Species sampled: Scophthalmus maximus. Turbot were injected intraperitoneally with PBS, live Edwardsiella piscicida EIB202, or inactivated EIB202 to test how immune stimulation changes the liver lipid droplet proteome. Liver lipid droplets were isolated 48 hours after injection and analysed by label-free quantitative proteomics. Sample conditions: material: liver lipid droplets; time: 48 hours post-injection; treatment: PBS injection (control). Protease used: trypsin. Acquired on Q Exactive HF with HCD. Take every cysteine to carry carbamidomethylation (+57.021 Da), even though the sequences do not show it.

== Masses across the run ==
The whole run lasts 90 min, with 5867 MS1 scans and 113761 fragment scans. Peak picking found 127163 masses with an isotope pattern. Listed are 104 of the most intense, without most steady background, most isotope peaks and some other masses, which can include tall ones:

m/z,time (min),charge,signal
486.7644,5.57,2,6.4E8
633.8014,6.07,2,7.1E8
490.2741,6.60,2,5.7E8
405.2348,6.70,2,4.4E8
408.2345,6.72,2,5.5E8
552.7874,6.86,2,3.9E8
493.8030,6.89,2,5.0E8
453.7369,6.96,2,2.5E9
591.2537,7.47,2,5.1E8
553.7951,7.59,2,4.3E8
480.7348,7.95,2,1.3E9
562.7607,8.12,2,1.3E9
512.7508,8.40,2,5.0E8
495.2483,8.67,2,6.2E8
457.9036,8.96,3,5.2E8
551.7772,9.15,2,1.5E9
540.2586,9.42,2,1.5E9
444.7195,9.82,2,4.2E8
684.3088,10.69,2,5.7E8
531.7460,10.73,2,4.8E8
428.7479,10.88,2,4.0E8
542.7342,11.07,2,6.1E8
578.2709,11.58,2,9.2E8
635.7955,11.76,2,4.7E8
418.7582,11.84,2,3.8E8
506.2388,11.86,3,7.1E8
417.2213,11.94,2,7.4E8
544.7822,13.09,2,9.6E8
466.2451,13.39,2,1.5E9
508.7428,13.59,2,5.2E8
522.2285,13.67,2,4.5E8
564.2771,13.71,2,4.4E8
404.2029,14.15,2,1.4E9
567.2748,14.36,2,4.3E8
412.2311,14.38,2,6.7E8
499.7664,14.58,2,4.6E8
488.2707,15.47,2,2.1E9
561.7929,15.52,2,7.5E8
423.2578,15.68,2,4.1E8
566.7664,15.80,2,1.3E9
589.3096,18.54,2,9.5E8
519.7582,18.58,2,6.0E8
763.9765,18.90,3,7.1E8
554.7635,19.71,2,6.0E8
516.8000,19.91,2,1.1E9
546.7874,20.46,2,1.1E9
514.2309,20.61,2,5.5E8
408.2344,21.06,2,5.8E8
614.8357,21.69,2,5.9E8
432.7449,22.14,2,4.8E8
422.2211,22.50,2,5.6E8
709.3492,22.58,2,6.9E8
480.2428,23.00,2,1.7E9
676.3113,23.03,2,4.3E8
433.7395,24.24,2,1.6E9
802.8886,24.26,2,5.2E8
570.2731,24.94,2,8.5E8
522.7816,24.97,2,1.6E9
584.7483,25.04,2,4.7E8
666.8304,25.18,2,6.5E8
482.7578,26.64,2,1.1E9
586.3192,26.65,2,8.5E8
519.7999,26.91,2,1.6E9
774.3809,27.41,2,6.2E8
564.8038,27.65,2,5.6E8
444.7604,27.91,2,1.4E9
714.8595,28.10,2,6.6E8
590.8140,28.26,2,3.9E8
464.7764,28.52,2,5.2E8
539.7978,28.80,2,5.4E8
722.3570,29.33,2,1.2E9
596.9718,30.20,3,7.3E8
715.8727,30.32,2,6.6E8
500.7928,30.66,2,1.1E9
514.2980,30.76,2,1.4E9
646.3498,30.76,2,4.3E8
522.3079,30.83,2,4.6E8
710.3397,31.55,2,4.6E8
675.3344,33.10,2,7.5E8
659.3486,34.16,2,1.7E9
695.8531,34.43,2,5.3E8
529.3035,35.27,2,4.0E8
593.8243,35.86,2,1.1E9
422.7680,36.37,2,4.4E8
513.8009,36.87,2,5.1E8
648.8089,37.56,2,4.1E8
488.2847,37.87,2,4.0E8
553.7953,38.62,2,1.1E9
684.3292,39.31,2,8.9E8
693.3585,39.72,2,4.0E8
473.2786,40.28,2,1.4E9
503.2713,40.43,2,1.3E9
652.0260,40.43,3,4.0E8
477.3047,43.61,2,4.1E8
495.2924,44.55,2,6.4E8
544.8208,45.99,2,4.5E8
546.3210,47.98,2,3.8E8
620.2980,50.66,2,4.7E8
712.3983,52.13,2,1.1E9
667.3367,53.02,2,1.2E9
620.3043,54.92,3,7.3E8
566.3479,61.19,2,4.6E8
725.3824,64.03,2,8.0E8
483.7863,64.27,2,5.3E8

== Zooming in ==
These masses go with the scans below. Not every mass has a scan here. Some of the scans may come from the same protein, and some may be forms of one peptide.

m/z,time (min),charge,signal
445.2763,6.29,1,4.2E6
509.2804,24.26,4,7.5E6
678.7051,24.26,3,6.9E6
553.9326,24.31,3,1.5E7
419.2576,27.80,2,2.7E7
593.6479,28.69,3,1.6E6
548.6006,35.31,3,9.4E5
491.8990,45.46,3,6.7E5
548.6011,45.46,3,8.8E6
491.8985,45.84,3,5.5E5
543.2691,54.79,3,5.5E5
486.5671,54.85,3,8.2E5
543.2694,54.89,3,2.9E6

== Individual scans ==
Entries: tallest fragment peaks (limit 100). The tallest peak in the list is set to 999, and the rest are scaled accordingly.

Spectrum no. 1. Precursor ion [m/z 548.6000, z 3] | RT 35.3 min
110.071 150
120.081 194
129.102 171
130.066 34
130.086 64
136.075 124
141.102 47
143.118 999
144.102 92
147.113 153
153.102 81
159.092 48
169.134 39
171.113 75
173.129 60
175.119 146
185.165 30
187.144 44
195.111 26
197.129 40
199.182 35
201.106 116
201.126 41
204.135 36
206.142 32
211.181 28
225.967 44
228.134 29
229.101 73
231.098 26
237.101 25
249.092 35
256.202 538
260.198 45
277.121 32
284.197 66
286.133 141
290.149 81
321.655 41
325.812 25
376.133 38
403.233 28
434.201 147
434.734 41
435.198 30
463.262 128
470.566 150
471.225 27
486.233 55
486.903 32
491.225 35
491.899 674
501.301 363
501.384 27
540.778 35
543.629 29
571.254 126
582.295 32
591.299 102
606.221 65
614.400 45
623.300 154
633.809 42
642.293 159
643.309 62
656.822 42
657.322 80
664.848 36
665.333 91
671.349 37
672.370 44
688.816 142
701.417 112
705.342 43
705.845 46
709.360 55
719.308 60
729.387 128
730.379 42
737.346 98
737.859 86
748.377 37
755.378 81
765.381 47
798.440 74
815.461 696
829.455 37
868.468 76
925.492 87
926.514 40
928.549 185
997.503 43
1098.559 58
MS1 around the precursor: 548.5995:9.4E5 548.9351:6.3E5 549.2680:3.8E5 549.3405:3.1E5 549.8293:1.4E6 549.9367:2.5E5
ID: GLPMM[+15.9949]TELLAHGSDR
How sure: near certain
From: Putative catenin delta-1-like (SMAX5B_019785, A0A2U9BQZ3)
Peak labels:
y1	175.119
y2	290.149
y4	434.201
y5	571.254
y5²⁺	286.133
y6	642.293
y6²⁺	321.655
y7	755.378
y8	868.468
y8²⁺	434.734
y9	997.503
y10	1098.559
y11²⁺	623.300
y12²⁺	688.816
y13²⁺	737.346
y13³⁺	491.899
b2	171.113
y10-H2O²⁺	540.778
y11-CH4SO²⁺	591.299
y12-CH4SO²⁺	656.822
y13-CH4SO²⁺	705.342
b2-H2O	153.102
a2	143.118
internal PMM[+15.9949]TEL	719.308
H immonium	110.071
y13-CH4SO²⁺ 13C	705.845

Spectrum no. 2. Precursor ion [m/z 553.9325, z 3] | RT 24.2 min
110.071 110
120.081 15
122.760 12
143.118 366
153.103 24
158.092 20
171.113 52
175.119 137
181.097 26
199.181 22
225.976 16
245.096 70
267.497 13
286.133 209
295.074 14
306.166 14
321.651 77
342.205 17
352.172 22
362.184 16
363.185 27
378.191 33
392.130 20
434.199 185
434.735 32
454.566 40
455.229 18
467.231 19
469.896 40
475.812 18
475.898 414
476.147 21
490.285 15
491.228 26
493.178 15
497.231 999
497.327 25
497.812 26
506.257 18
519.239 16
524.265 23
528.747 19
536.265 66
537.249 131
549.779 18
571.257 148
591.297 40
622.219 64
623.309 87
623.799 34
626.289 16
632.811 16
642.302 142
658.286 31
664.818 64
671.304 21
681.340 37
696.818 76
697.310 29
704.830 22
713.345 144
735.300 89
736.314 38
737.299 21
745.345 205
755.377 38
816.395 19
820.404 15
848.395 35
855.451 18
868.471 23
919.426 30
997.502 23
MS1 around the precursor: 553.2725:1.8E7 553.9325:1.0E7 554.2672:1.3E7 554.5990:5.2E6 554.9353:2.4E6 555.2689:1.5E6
Compared with scan 1, the neutral mass is about 16.00 Da heavier. Recurring here: scan 1's y5²⁺, y6, y6²⁺, y7, y8, y8²⁺, y9 and y11²⁺. Shifted by that mass, divided by the ion's charge: scan 1's y12²⁺ to 696.818, y13²⁺ to 745.345, y13³⁺ to 497.231.
ID: GLPM[+15.9949]M[+15.9949]TELLAHGSDR
How sure: near certain
From: Putative catenin delta-1-like (SMAX5B_019785, A0A2U9BQZ3)
Peak labels:
y1	175.119
y4	434.199
y5	571.257
y5²⁺	286.133
y6	642.302
y6²⁺	321.651
y7	755.377
y7²⁺	378.191
y8	868.471
y8²⁺	434.735
y9	997.502
y10²⁺	549.779
y11²⁺	623.309
y12²⁺	696.818
y13²⁺	745.345
y13³⁺	497.231
b2	171.113
y1-NH3	158.092
y11-CH4SO²⁺	591.297
y12-CH4SO²⁺	664.818
y13-CH4SO²⁺	713.345
b2-H2O	153.103
a2	143.118
internal PM[+15.9949]M[+15.9949]	392.130
internal PM[+15.9949]M[+15.9949]T	493.178
internal PM[+15.9949]M[+15.9949]TE	622.219
internal PM[+15.9949]M[+15.9949]TEL	735.300
H immonium	110.071

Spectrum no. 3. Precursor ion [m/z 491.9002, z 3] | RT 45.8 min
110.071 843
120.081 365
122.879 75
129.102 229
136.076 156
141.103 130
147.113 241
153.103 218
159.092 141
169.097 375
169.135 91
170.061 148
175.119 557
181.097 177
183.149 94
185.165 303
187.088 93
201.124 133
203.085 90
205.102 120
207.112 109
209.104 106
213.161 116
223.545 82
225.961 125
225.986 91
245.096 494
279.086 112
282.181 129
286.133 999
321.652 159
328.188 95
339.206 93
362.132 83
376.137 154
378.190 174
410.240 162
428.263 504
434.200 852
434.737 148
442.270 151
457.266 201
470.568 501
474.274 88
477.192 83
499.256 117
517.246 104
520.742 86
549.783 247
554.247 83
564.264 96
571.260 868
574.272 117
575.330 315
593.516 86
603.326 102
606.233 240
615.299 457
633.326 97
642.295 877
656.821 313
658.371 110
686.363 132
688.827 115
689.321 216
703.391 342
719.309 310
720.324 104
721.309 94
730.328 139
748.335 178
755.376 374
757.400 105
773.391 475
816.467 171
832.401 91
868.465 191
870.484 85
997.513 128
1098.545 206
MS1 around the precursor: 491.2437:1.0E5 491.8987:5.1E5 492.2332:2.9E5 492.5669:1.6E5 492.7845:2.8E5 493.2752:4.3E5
Against scan 1, the neutral mass is about 170.10 Da lighter. The peaks in common include that scan's y6, y6²⁺, y7, y8, y8²⁺, y9, y10 and y12²⁺.
ID: PM[+15.9949]MTELLAHGSDR
How sure: very likely
From: Putative catenin delta-1-like (SMAX5B_019785, A0A2U9BQZ3)
Peak labels:
y1	175.119
y4	434.200
y5	571.260
y5²⁺	286.133
y6	642.295
y6²⁺	321.652
y7	755.376
y7²⁺	378.190
y8	868.465
y8²⁺	434.737
y9	997.513
y9²⁺	499.256
y10	1098.545
y10²⁺	549.783
y11²⁺	615.299
y12²⁺	688.827
b2	245.096
b3	376.137
b4	477.192
b5	606.233
b6	719.309
b7	832.401
b9²⁺	520.742
y12-CH4SO²⁺	656.821
b2-CH4SO	181.097
parent-CH4SO³⁺	470.568
internal AH	209.104
internal M[+15.9949]M	279.086
internal TELL	457.266
H immonium	110.071

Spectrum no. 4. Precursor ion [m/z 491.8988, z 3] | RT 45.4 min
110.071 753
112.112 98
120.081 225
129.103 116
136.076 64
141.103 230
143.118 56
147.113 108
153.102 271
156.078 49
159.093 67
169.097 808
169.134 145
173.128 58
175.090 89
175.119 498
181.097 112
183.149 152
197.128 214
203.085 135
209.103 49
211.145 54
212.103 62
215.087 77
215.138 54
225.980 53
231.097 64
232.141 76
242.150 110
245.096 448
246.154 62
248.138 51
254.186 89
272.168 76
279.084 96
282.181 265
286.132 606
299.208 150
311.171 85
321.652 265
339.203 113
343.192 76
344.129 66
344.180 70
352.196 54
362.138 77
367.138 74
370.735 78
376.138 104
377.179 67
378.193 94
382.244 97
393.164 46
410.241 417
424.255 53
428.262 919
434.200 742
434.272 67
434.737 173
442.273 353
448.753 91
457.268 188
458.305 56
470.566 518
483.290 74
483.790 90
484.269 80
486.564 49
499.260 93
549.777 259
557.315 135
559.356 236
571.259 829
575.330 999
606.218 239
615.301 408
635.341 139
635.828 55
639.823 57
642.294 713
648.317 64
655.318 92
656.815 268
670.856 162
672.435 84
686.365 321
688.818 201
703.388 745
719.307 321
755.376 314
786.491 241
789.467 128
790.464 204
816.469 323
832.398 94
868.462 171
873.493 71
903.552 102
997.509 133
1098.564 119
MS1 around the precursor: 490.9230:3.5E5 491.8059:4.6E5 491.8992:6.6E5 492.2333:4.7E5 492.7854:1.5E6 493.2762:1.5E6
Same precursor as scan 3 and at about the same time. Recurring here: that scan's y8, y8²⁺, y9, y9²⁺, y10, y10²⁺, y11²⁺ and y12²⁺.
ID: PM[+15.9949]MTELLAHGSDR
How sure: near certain
From: Putative catenin delta-1-like (SMAX5B_019785, A0A2U9BQZ3)
Peak labels:
y1	175.119
y3	377.179
y4	434.200
y5	571.259
y5²⁺	286.132
y6	642.294
y6²⁺	321.652
y7	755.376
y7²⁺	378.193
y8	868.462
y8²⁺	434.737
y9	997.509
y9²⁺	499.260
y10	1098.564
y10²⁺	549.777
y11²⁺	615.301
y12²⁺	688.818
b2	245.096
b3	376.138
b5	606.218
b6	719.307
b7	832.398
y12-CH4SO²⁺	656.815
b2-CH4SO	181.097
parent-CH4SO³⁺	470.566
internal MTE-H2O	344.129
internal TEL	344.180
internal MTE	362.138
internal TELL	457.268
H immonium	110.071

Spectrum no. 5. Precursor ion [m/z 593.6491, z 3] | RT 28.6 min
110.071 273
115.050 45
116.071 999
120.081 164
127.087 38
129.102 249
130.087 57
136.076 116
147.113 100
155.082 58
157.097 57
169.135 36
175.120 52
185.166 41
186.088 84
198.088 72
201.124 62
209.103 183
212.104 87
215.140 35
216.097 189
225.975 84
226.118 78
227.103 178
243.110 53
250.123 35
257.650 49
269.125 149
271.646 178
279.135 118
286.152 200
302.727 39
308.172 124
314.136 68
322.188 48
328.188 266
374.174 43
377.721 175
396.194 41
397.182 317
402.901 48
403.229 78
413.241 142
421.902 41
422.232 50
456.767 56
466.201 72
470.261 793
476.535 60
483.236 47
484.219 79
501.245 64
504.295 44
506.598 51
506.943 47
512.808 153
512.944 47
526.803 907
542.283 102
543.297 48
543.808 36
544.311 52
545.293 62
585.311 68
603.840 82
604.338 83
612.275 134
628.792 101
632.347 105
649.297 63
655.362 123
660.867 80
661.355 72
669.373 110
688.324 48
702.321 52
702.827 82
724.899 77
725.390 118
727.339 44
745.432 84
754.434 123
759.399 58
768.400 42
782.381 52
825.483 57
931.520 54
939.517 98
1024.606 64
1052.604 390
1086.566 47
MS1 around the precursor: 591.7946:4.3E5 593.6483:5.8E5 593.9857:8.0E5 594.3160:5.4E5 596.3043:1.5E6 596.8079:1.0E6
ID: HAVPHLVANLPGGGQSQP
How sure: near certain
From: Putative catenin delta-1-like (SMAX5B_019785, A0A2U9BQZ3)
Peak labels:
y1	116.071
y8	727.339
b2	209.103
b3	308.172
b5	542.283
b5²⁺	271.646
b6	655.362
b6²⁺	328.188
b7	754.434
b7²⁺	377.721
b8	825.483
b8²⁺	413.241
b9	939.517
b9²⁺	470.261
b10	1052.604
b10²⁺	526.803
b12²⁺	603.840
b13²⁺	632.347
b14²⁺	660.867
b15²⁺	724.899
b16²⁺	768.400
y2-H2O	226.118
y2-NH3	227.103
y3-NH3	314.136
y7-H2O	612.275
b16-H2O²⁺	759.399
a10	1024.606
internal GG	115.050
internal PG-CO	127.087
internal PG	155.082
internal AN	186.088
internal QS-H2O	198.088
internal PGG	212.104
internal QS	216.097
internal GGQ	243.110
internal PGGG	269.125
internal PGGGQ	397.182
H immonium	110.071
b12²⁺ 13C	604.338

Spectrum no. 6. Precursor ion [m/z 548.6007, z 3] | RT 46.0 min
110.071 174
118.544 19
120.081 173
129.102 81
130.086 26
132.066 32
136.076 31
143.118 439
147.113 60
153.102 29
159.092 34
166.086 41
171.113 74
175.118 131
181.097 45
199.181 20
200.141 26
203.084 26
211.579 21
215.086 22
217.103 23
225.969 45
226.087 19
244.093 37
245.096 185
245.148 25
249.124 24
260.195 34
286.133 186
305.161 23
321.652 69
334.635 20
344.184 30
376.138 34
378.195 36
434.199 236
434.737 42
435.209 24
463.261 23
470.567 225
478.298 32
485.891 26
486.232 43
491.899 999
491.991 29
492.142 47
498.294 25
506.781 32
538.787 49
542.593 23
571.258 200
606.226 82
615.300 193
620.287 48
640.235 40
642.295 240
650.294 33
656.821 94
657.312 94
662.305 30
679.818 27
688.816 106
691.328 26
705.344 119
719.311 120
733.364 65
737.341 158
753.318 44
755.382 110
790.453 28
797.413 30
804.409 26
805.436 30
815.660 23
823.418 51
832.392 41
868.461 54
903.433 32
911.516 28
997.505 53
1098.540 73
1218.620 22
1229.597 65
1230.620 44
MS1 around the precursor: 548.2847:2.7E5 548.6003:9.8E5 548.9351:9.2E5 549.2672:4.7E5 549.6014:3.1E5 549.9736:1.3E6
The same precursor as scan 1, but 11 min later. A modification may sit on another residue here, which would move the fragments between the two sites. The peaks in common include scan 1's y7, y8, y8²⁺, y9, y10, y12²⁺, y13²⁺ and y13³⁺.
ID: GLPM[+15.9949]MTELLAHGSDR
How sure: near certain
From: Putative catenin delta-1-like (SMAX5B_019785, A0A2U9BQZ3)
Peak labels:
y1	175.118
y4	434.199
y5	571.258
y5²⁺	286.133
y6	642.295
y6²⁺	321.652
y7	755.382
y7²⁺	378.195
y8	868.461
y8²⁺	434.737
y9	997.505
y10	1098.540
y11	1229.597
y11²⁺	615.300
y12²⁺	688.816
y13²⁺	737.341
y13³⁺	491.899
b2	171.113
y12-CH4SO²⁺	656.821
y12-H2O²⁺	679.818
y13-CH4SO²⁺	705.344
b2-H2O	153.102
a2	143.118
parent-H2O³⁺	542.593
internal PM[+15.9949]	245.096
internal TEL	344.184
internal PM[+15.9949]M	376.138
internal PM[+15.9949]MTE	606.226
internal PM[+15.9949]MTEL	719.311
H immonium	110.071

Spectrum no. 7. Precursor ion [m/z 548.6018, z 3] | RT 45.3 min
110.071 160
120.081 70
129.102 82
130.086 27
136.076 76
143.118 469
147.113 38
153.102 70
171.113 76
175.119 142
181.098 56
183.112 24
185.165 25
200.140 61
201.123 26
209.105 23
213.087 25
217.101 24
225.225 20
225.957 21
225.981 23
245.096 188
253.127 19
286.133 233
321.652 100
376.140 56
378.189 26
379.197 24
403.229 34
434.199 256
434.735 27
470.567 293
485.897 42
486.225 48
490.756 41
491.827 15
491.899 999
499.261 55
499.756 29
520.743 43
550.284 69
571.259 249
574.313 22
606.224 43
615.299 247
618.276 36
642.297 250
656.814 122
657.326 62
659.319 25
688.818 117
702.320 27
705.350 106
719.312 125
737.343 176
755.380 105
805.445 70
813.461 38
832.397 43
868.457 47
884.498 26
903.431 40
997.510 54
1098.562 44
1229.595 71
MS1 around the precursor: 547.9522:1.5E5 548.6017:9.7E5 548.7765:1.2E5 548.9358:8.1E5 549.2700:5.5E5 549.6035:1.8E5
Same precursor as scan 6. Shared peaks include that scan's y8²⁺, y9, y10, y11, y11²⁺, y12²⁺, y13²⁺ and y13³⁺.
ID: GLPM[+15.9949]MTELLAHGSDR
How sure: near certain
From: Putative catenin delta-1-like (SMAX5B_019785, A0A2U9BQZ3)
Peak labels:
y1	175.119
y4	434.199
y5	571.259
y5²⁺	286.133
y6	642.297
y6²⁺	321.652
y7	755.380
y7²⁺	378.189
y8	868.457
y8²⁺	434.735
y9	997.510
y9²⁺	499.261
y10	1098.562
y11	1229.595
y11²⁺	615.299
y12²⁺	688.818
y13²⁺	737.343
y13³⁺	491.899
b2	171.113
y13-CH4SO²⁺	705.350
b2-H2O	153.102
a2	143.118
internal AH	209.105
internal PM[+15.9949]-CO	217.101
internal PM[+15.9949]	245.096
internal PM[+15.9949]MTE	606.224
internal PM[+15.9949]MTEL	719.312
H immonium	110.071

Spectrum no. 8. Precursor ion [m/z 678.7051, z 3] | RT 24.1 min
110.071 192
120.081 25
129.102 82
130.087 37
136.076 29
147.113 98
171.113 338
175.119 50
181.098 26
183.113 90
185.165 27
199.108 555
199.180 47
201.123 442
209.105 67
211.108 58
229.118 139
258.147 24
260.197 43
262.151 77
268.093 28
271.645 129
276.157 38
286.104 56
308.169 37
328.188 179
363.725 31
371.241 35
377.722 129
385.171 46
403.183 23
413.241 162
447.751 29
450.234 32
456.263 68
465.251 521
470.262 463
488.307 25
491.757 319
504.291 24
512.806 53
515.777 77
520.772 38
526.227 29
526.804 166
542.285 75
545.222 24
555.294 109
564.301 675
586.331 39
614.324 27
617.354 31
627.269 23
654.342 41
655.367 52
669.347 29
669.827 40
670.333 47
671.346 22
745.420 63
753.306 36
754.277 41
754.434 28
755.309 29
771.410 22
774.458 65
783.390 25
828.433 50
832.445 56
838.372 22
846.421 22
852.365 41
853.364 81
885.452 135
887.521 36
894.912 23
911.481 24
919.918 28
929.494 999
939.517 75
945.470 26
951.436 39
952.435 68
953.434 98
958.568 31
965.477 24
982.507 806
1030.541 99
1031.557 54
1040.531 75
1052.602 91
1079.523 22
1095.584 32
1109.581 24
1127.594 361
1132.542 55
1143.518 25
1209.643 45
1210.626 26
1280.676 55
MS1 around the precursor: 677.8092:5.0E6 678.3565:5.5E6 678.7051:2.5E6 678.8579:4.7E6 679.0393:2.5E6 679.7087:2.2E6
Compared with scan 5, this peptide measures about 255.17 Da heavier. Recurring here: that scan's b6²⁺, b7, b7²⁺, b8²⁺, b9, b9²⁺, b10 and b10²⁺. Moved by the same mass: scan 5's y1 to 371.241 (y3 here), y8 to 982.507 (y10 here).
ID: HAVPHLVANLPGGGQSQPVR
How sure: near certain
From: Putative catenin delta-1-like (SMAX5B_019785, A0A2U9BQZ3)
Peak labels:
y1	175.119
y3	371.241
y5	586.331
y7	771.410
y8	828.433
y9	885.452
y10	982.507
y10²⁺	491.757
y11	1095.584
y12	1209.643
y13	1280.676
b2	209.105
b3	308.169
b5	542.285
b5²⁺	271.645
b6	655.367
b6²⁺	328.188
b7	754.434
b7²⁺	377.722
b8²⁺	413.241
b9	939.517
b9²⁺	470.262
b10	1052.602
b10²⁺	526.804
b17²⁺	832.445
y10-NH3	965.477
H immonium	110.071

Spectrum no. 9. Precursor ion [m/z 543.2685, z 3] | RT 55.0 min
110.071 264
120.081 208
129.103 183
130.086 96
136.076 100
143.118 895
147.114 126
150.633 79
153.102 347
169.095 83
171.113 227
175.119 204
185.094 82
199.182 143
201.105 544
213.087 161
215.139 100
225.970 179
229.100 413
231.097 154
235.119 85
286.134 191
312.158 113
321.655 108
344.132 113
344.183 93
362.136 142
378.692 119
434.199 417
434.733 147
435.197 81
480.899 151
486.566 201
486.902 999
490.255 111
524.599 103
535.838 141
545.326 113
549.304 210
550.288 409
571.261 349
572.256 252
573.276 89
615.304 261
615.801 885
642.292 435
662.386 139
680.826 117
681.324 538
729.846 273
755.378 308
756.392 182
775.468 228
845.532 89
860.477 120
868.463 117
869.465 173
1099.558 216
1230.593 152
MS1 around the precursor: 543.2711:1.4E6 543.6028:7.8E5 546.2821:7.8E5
Against scan 1, the neutral mass is about 15.99 Da lighter. Shared peaks include scan 1's y4, y5, y5²⁺, y6, y6²⁺, y7, y8 and y8²⁺. Shifted by that mass, divided by the ion's charge: scan 1's y11²⁺ to 615.304, y12²⁺ to 680.826, y13³⁺ to 486.566.
ID: GLPMMTELLAHGSDR
How sure: near certain
From: Putative catenin delta-1-like (SMAX5B_019785, A0A2U9BQZ3)
Peak labels:
y1	175.119
y4	434.199
y5	571.261
y5²⁺	286.134
y6	642.292
y6²⁺	321.655
y7	755.378
y8	868.463
y8²⁺	434.733
y11²⁺	615.304
y12²⁺	680.826
y13³⁺	486.566
b2	171.113
y9-H2O²⁺	490.255
b2-H2O	153.102
a2	143.118
internal TEL	344.183
internal MTE	362.136
H immonium	110.071

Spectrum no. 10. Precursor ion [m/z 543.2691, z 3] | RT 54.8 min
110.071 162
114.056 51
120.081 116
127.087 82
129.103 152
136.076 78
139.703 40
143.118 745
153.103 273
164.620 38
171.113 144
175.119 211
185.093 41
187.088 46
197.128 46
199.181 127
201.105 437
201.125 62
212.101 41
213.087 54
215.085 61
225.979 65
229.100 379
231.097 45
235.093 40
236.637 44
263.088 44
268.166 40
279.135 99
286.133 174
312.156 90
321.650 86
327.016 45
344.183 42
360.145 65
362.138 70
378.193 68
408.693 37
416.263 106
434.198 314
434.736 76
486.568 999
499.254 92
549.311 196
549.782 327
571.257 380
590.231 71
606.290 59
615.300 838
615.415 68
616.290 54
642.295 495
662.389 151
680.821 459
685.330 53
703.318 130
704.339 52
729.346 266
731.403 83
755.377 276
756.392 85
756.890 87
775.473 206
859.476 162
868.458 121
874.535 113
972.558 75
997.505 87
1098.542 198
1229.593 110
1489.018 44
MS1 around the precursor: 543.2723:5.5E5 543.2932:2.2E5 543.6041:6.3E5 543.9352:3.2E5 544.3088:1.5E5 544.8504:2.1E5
Same precursor as scan 9 and at about the same time. Recurring here: that scan's y6, y6²⁺, y7, y8, y8²⁺, y11²⁺, y12²⁺ and y13³⁺.
ID: GLPMMTELLAHGSDR
How sure: near certain
From: Putative catenin delta-1-like (SMAX5B_019785, A0A2U9BQZ3)
Peak labels:
y1	175.119
y4	434.198
y5	571.257
y5²⁺	286.133
y6	642.295
y6²⁺	321.650
y7	755.377
y7²⁺	378.193
y8	868.458
y8²⁺	434.736
y9	997.505
y9²⁺	499.254
y10	1098.542
y10²⁺	549.782
y11	1229.593
y11²⁺	615.300
y12²⁺	680.821
y13²⁺	729.346
y13³⁺	486.568
b2	171.113
b3	268.166
y11-H2O²⁺	606.290
b2-H2O	153.103
a2	143.118
internal PM-CO	201.105
internal TE-H2O	213.087
internal PM	229.100
internal TE	231.097
internal MM-CO	235.093
internal MM	263.088
internal TEL	344.183
internal MTE	362.138
internal PMMTE	590.231
internal PMMTEL	703.318
H immonium	110.071

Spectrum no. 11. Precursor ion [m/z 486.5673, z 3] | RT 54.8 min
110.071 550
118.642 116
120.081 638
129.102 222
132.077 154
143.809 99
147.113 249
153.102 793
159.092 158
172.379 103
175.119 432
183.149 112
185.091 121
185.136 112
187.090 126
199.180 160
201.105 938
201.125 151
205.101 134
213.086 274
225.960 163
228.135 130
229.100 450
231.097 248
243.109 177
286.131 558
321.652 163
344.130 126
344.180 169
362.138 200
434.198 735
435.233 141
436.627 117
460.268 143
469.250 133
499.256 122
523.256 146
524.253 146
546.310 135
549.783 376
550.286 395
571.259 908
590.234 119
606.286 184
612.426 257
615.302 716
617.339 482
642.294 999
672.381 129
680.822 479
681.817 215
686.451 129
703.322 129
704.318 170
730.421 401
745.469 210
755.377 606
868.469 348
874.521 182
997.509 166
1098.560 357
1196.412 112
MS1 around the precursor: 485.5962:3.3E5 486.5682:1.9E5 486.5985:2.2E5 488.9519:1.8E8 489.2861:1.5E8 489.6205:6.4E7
Against scan 4, this peptide measures about 15.99 Da lighter. The peaks in common include scan 4's y6²⁺, y7, y8, y9, y9²⁺, y10, y10²⁺ and y11²⁺. Shifted by that mass, divided by the ion's charge: scan 4's b2 to 229.100, b5 to 590.234, b6 to 703.322, y12²⁺ to 680.822.
ID: PMMTELLAHGSDR
How sure: near certain
From: Putative catenin delta-1-like (SMAX5B_019785, A0A2U9BQZ3)
Peak labels:
y1	175.119
y4	434.198
y5	571.259
y5²⁺	286.131
y6	642.294
y6²⁺	321.652
y7	755.377
y8	868.469
y9	997.509
y9²⁺	499.256
y10	1098.560
y10²⁺	549.783
y11²⁺	615.302
y12²⁺	680.822
b2	229.100
b5	590.234
b6	703.322
y11-H2O²⁺	606.286
a2	201.105
internal TE-H2O	213.086
internal TE	231.097
internal MTE-H2O	344.130
internal TEL	344.180
internal MTE	362.138
H immonium	110.071
y10²⁺ 13C	550.286

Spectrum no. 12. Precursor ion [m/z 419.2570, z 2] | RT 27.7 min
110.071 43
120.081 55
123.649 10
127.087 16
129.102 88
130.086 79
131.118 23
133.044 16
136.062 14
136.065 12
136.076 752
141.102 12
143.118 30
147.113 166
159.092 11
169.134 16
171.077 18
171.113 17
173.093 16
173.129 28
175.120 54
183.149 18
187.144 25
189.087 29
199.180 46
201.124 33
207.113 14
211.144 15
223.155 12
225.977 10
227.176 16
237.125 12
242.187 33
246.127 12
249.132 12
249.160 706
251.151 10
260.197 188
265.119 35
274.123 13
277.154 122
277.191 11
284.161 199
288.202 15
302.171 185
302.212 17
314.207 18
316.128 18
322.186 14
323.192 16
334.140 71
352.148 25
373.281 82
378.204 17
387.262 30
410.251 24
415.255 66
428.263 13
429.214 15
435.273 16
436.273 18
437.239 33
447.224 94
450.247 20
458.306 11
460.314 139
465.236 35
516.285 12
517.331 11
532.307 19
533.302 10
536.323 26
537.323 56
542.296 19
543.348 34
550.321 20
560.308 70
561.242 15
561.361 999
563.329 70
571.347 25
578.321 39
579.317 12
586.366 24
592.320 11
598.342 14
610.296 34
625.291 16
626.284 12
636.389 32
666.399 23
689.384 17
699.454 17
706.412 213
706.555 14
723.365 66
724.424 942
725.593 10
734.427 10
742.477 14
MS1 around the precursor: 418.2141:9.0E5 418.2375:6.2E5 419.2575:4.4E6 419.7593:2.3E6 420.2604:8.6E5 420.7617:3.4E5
ID: IYTSLLK
How sure: near certain
From: Putative catenin delta-1-like (SMAX5B_019785, A0A2U9BQZ3)
Peak labels:
y1	147.113
y2	260.197
y3	373.281
y4	460.314
y5	561.361
y6	724.424
b2	277.154
b3	378.204
b4	465.236
b5	578.321
y1-H2O	129.102
y1-NH3	130.086
y2-H2O	242.187
y5-H2O	543.348
y6-H2O	706.412
b4-H2O	447.224
b5-H2O	560.308
a2	249.160
a4	437.239
a5	550.321
parent-H2O²⁺	410.251
internal TS-H2O	171.077
internal SL-CO	173.129
internal TS	189.087
internal LL-CO	199.180
internal SL	201.124
internal LL	227.176
internal YT-CO	237.125
internal YT	265.119
internal TSL-H2O	284.161
internal TSL	302.171
internal SLL	314.207
internal YTS-H2O	334.140
internal YTS	352.148
internal TSLL	415.255
Y immonium	136.076

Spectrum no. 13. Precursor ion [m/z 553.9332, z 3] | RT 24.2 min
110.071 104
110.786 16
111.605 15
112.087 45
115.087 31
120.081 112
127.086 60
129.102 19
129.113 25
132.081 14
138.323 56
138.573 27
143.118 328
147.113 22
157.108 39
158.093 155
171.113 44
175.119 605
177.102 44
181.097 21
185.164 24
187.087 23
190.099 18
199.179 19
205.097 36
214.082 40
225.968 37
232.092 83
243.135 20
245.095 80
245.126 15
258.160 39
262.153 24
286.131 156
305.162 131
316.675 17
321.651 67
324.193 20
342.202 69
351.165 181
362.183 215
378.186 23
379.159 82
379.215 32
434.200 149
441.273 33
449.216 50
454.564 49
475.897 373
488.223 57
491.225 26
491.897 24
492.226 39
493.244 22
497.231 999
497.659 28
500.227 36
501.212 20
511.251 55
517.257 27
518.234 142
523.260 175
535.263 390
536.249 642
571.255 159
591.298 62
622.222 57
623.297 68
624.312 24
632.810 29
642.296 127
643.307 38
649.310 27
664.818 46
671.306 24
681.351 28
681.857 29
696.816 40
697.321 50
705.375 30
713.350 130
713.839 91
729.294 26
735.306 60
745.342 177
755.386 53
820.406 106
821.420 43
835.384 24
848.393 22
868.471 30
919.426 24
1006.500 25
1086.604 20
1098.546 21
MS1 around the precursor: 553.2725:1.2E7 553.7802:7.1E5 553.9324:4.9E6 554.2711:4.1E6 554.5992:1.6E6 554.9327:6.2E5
The same precursor as scan 2 and at about the same time. Recurring here: that scan's y6, y6²⁺, y7, y8, y11²⁺, y12²⁺, y13²⁺ and y13³⁺.
ID: GLPM[+15.9949]M[+15.9949]TELLAHGSDR
How sure: near certain
From: Putative catenin delta-1-like (SMAX5B_019785, A0A2U9BQZ3)
Peak labels:
y1	175.119
y4	434.200
y5	571.255
y5²⁺	286.131
y6	642.296
y6²⁺	321.651
y7	755.386
y8	868.471
y10	1098.546
y11²⁺	623.297
y12²⁺	696.816
y13²⁺	745.342
y13³⁺	497.231
b2	171.113
y1-H2O	157.108
y1-NH3	158.093
y11-CH4SO²⁺	591.298
y12-CH4SO²⁺	664.818
a2	143.118
internal PM[+15.9949]M[+15.9949]TE	622.222
internal PM[+15.9949]M[+15.9949]TEL	735.306
H immonium	110.071
R-NH3 immonium	112.087
R immonium	129.113
y12²⁺ 13C	697.321

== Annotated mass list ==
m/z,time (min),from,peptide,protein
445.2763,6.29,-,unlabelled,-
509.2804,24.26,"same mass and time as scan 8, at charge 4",HAVPHLVANLPGGGQSQPVR,Putative catenin delta-1-like (A0A2U9BQZ3)
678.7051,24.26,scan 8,HAVPHLVANLPGGGQSQPVR,Putative catenin delta-1-like (A0A2U9BQZ3)
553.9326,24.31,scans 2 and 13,GLPM[+15.9949]M[+15.9949]TELLAHGSDR,Putative catenin delta-1-like (A0A2U9BQZ3)
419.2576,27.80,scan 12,IYTSLLK,Putative catenin delta-1-like (A0A2U9BQZ3)
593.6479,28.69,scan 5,HAVPHLVANLPGGGQSQP,Putative catenin delta-1-like (A0A2U9BQZ3)
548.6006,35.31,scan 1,GLPMM[+15.9949]TELLAHGSDR,Putative catenin delta-1-like (A0A2U9BQZ3)
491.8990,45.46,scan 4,PM[+15.9949]MTELLAHGSDR,Putative catenin delta-1-like (A0A2U9BQZ3)
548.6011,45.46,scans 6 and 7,GLPM[+15.9949]MTELLAHGSDR,Putative catenin delta-1-like (A0A2U9BQZ3)
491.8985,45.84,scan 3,PM[+15.9949]MTELLAHGSDR,Putative catenin delta-1-like (A0A2U9BQZ3)
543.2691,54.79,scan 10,GLPMMTELLAHGSDR,Putative catenin delta-1-like (A0A2U9BQZ3)
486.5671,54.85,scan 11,PMMTELLAHGSDR,Putative catenin delta-1-like (A0A2U9BQZ3)
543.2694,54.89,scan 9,GLPMMTELLAHGSDR,Putative catenin delta-1-like (A0A2U9BQZ3)

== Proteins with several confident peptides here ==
- Scans 1, 2, 3, 4, 5, 6, 7, 8, 9, 10, 11, 12 and 13: 5 peptides of Putative catenin delta-1-like (SMAX5B_019785, A0A2U9BQZ3). These scans cover residues 655-661, 699-713 and 738-757 of its 946 residues.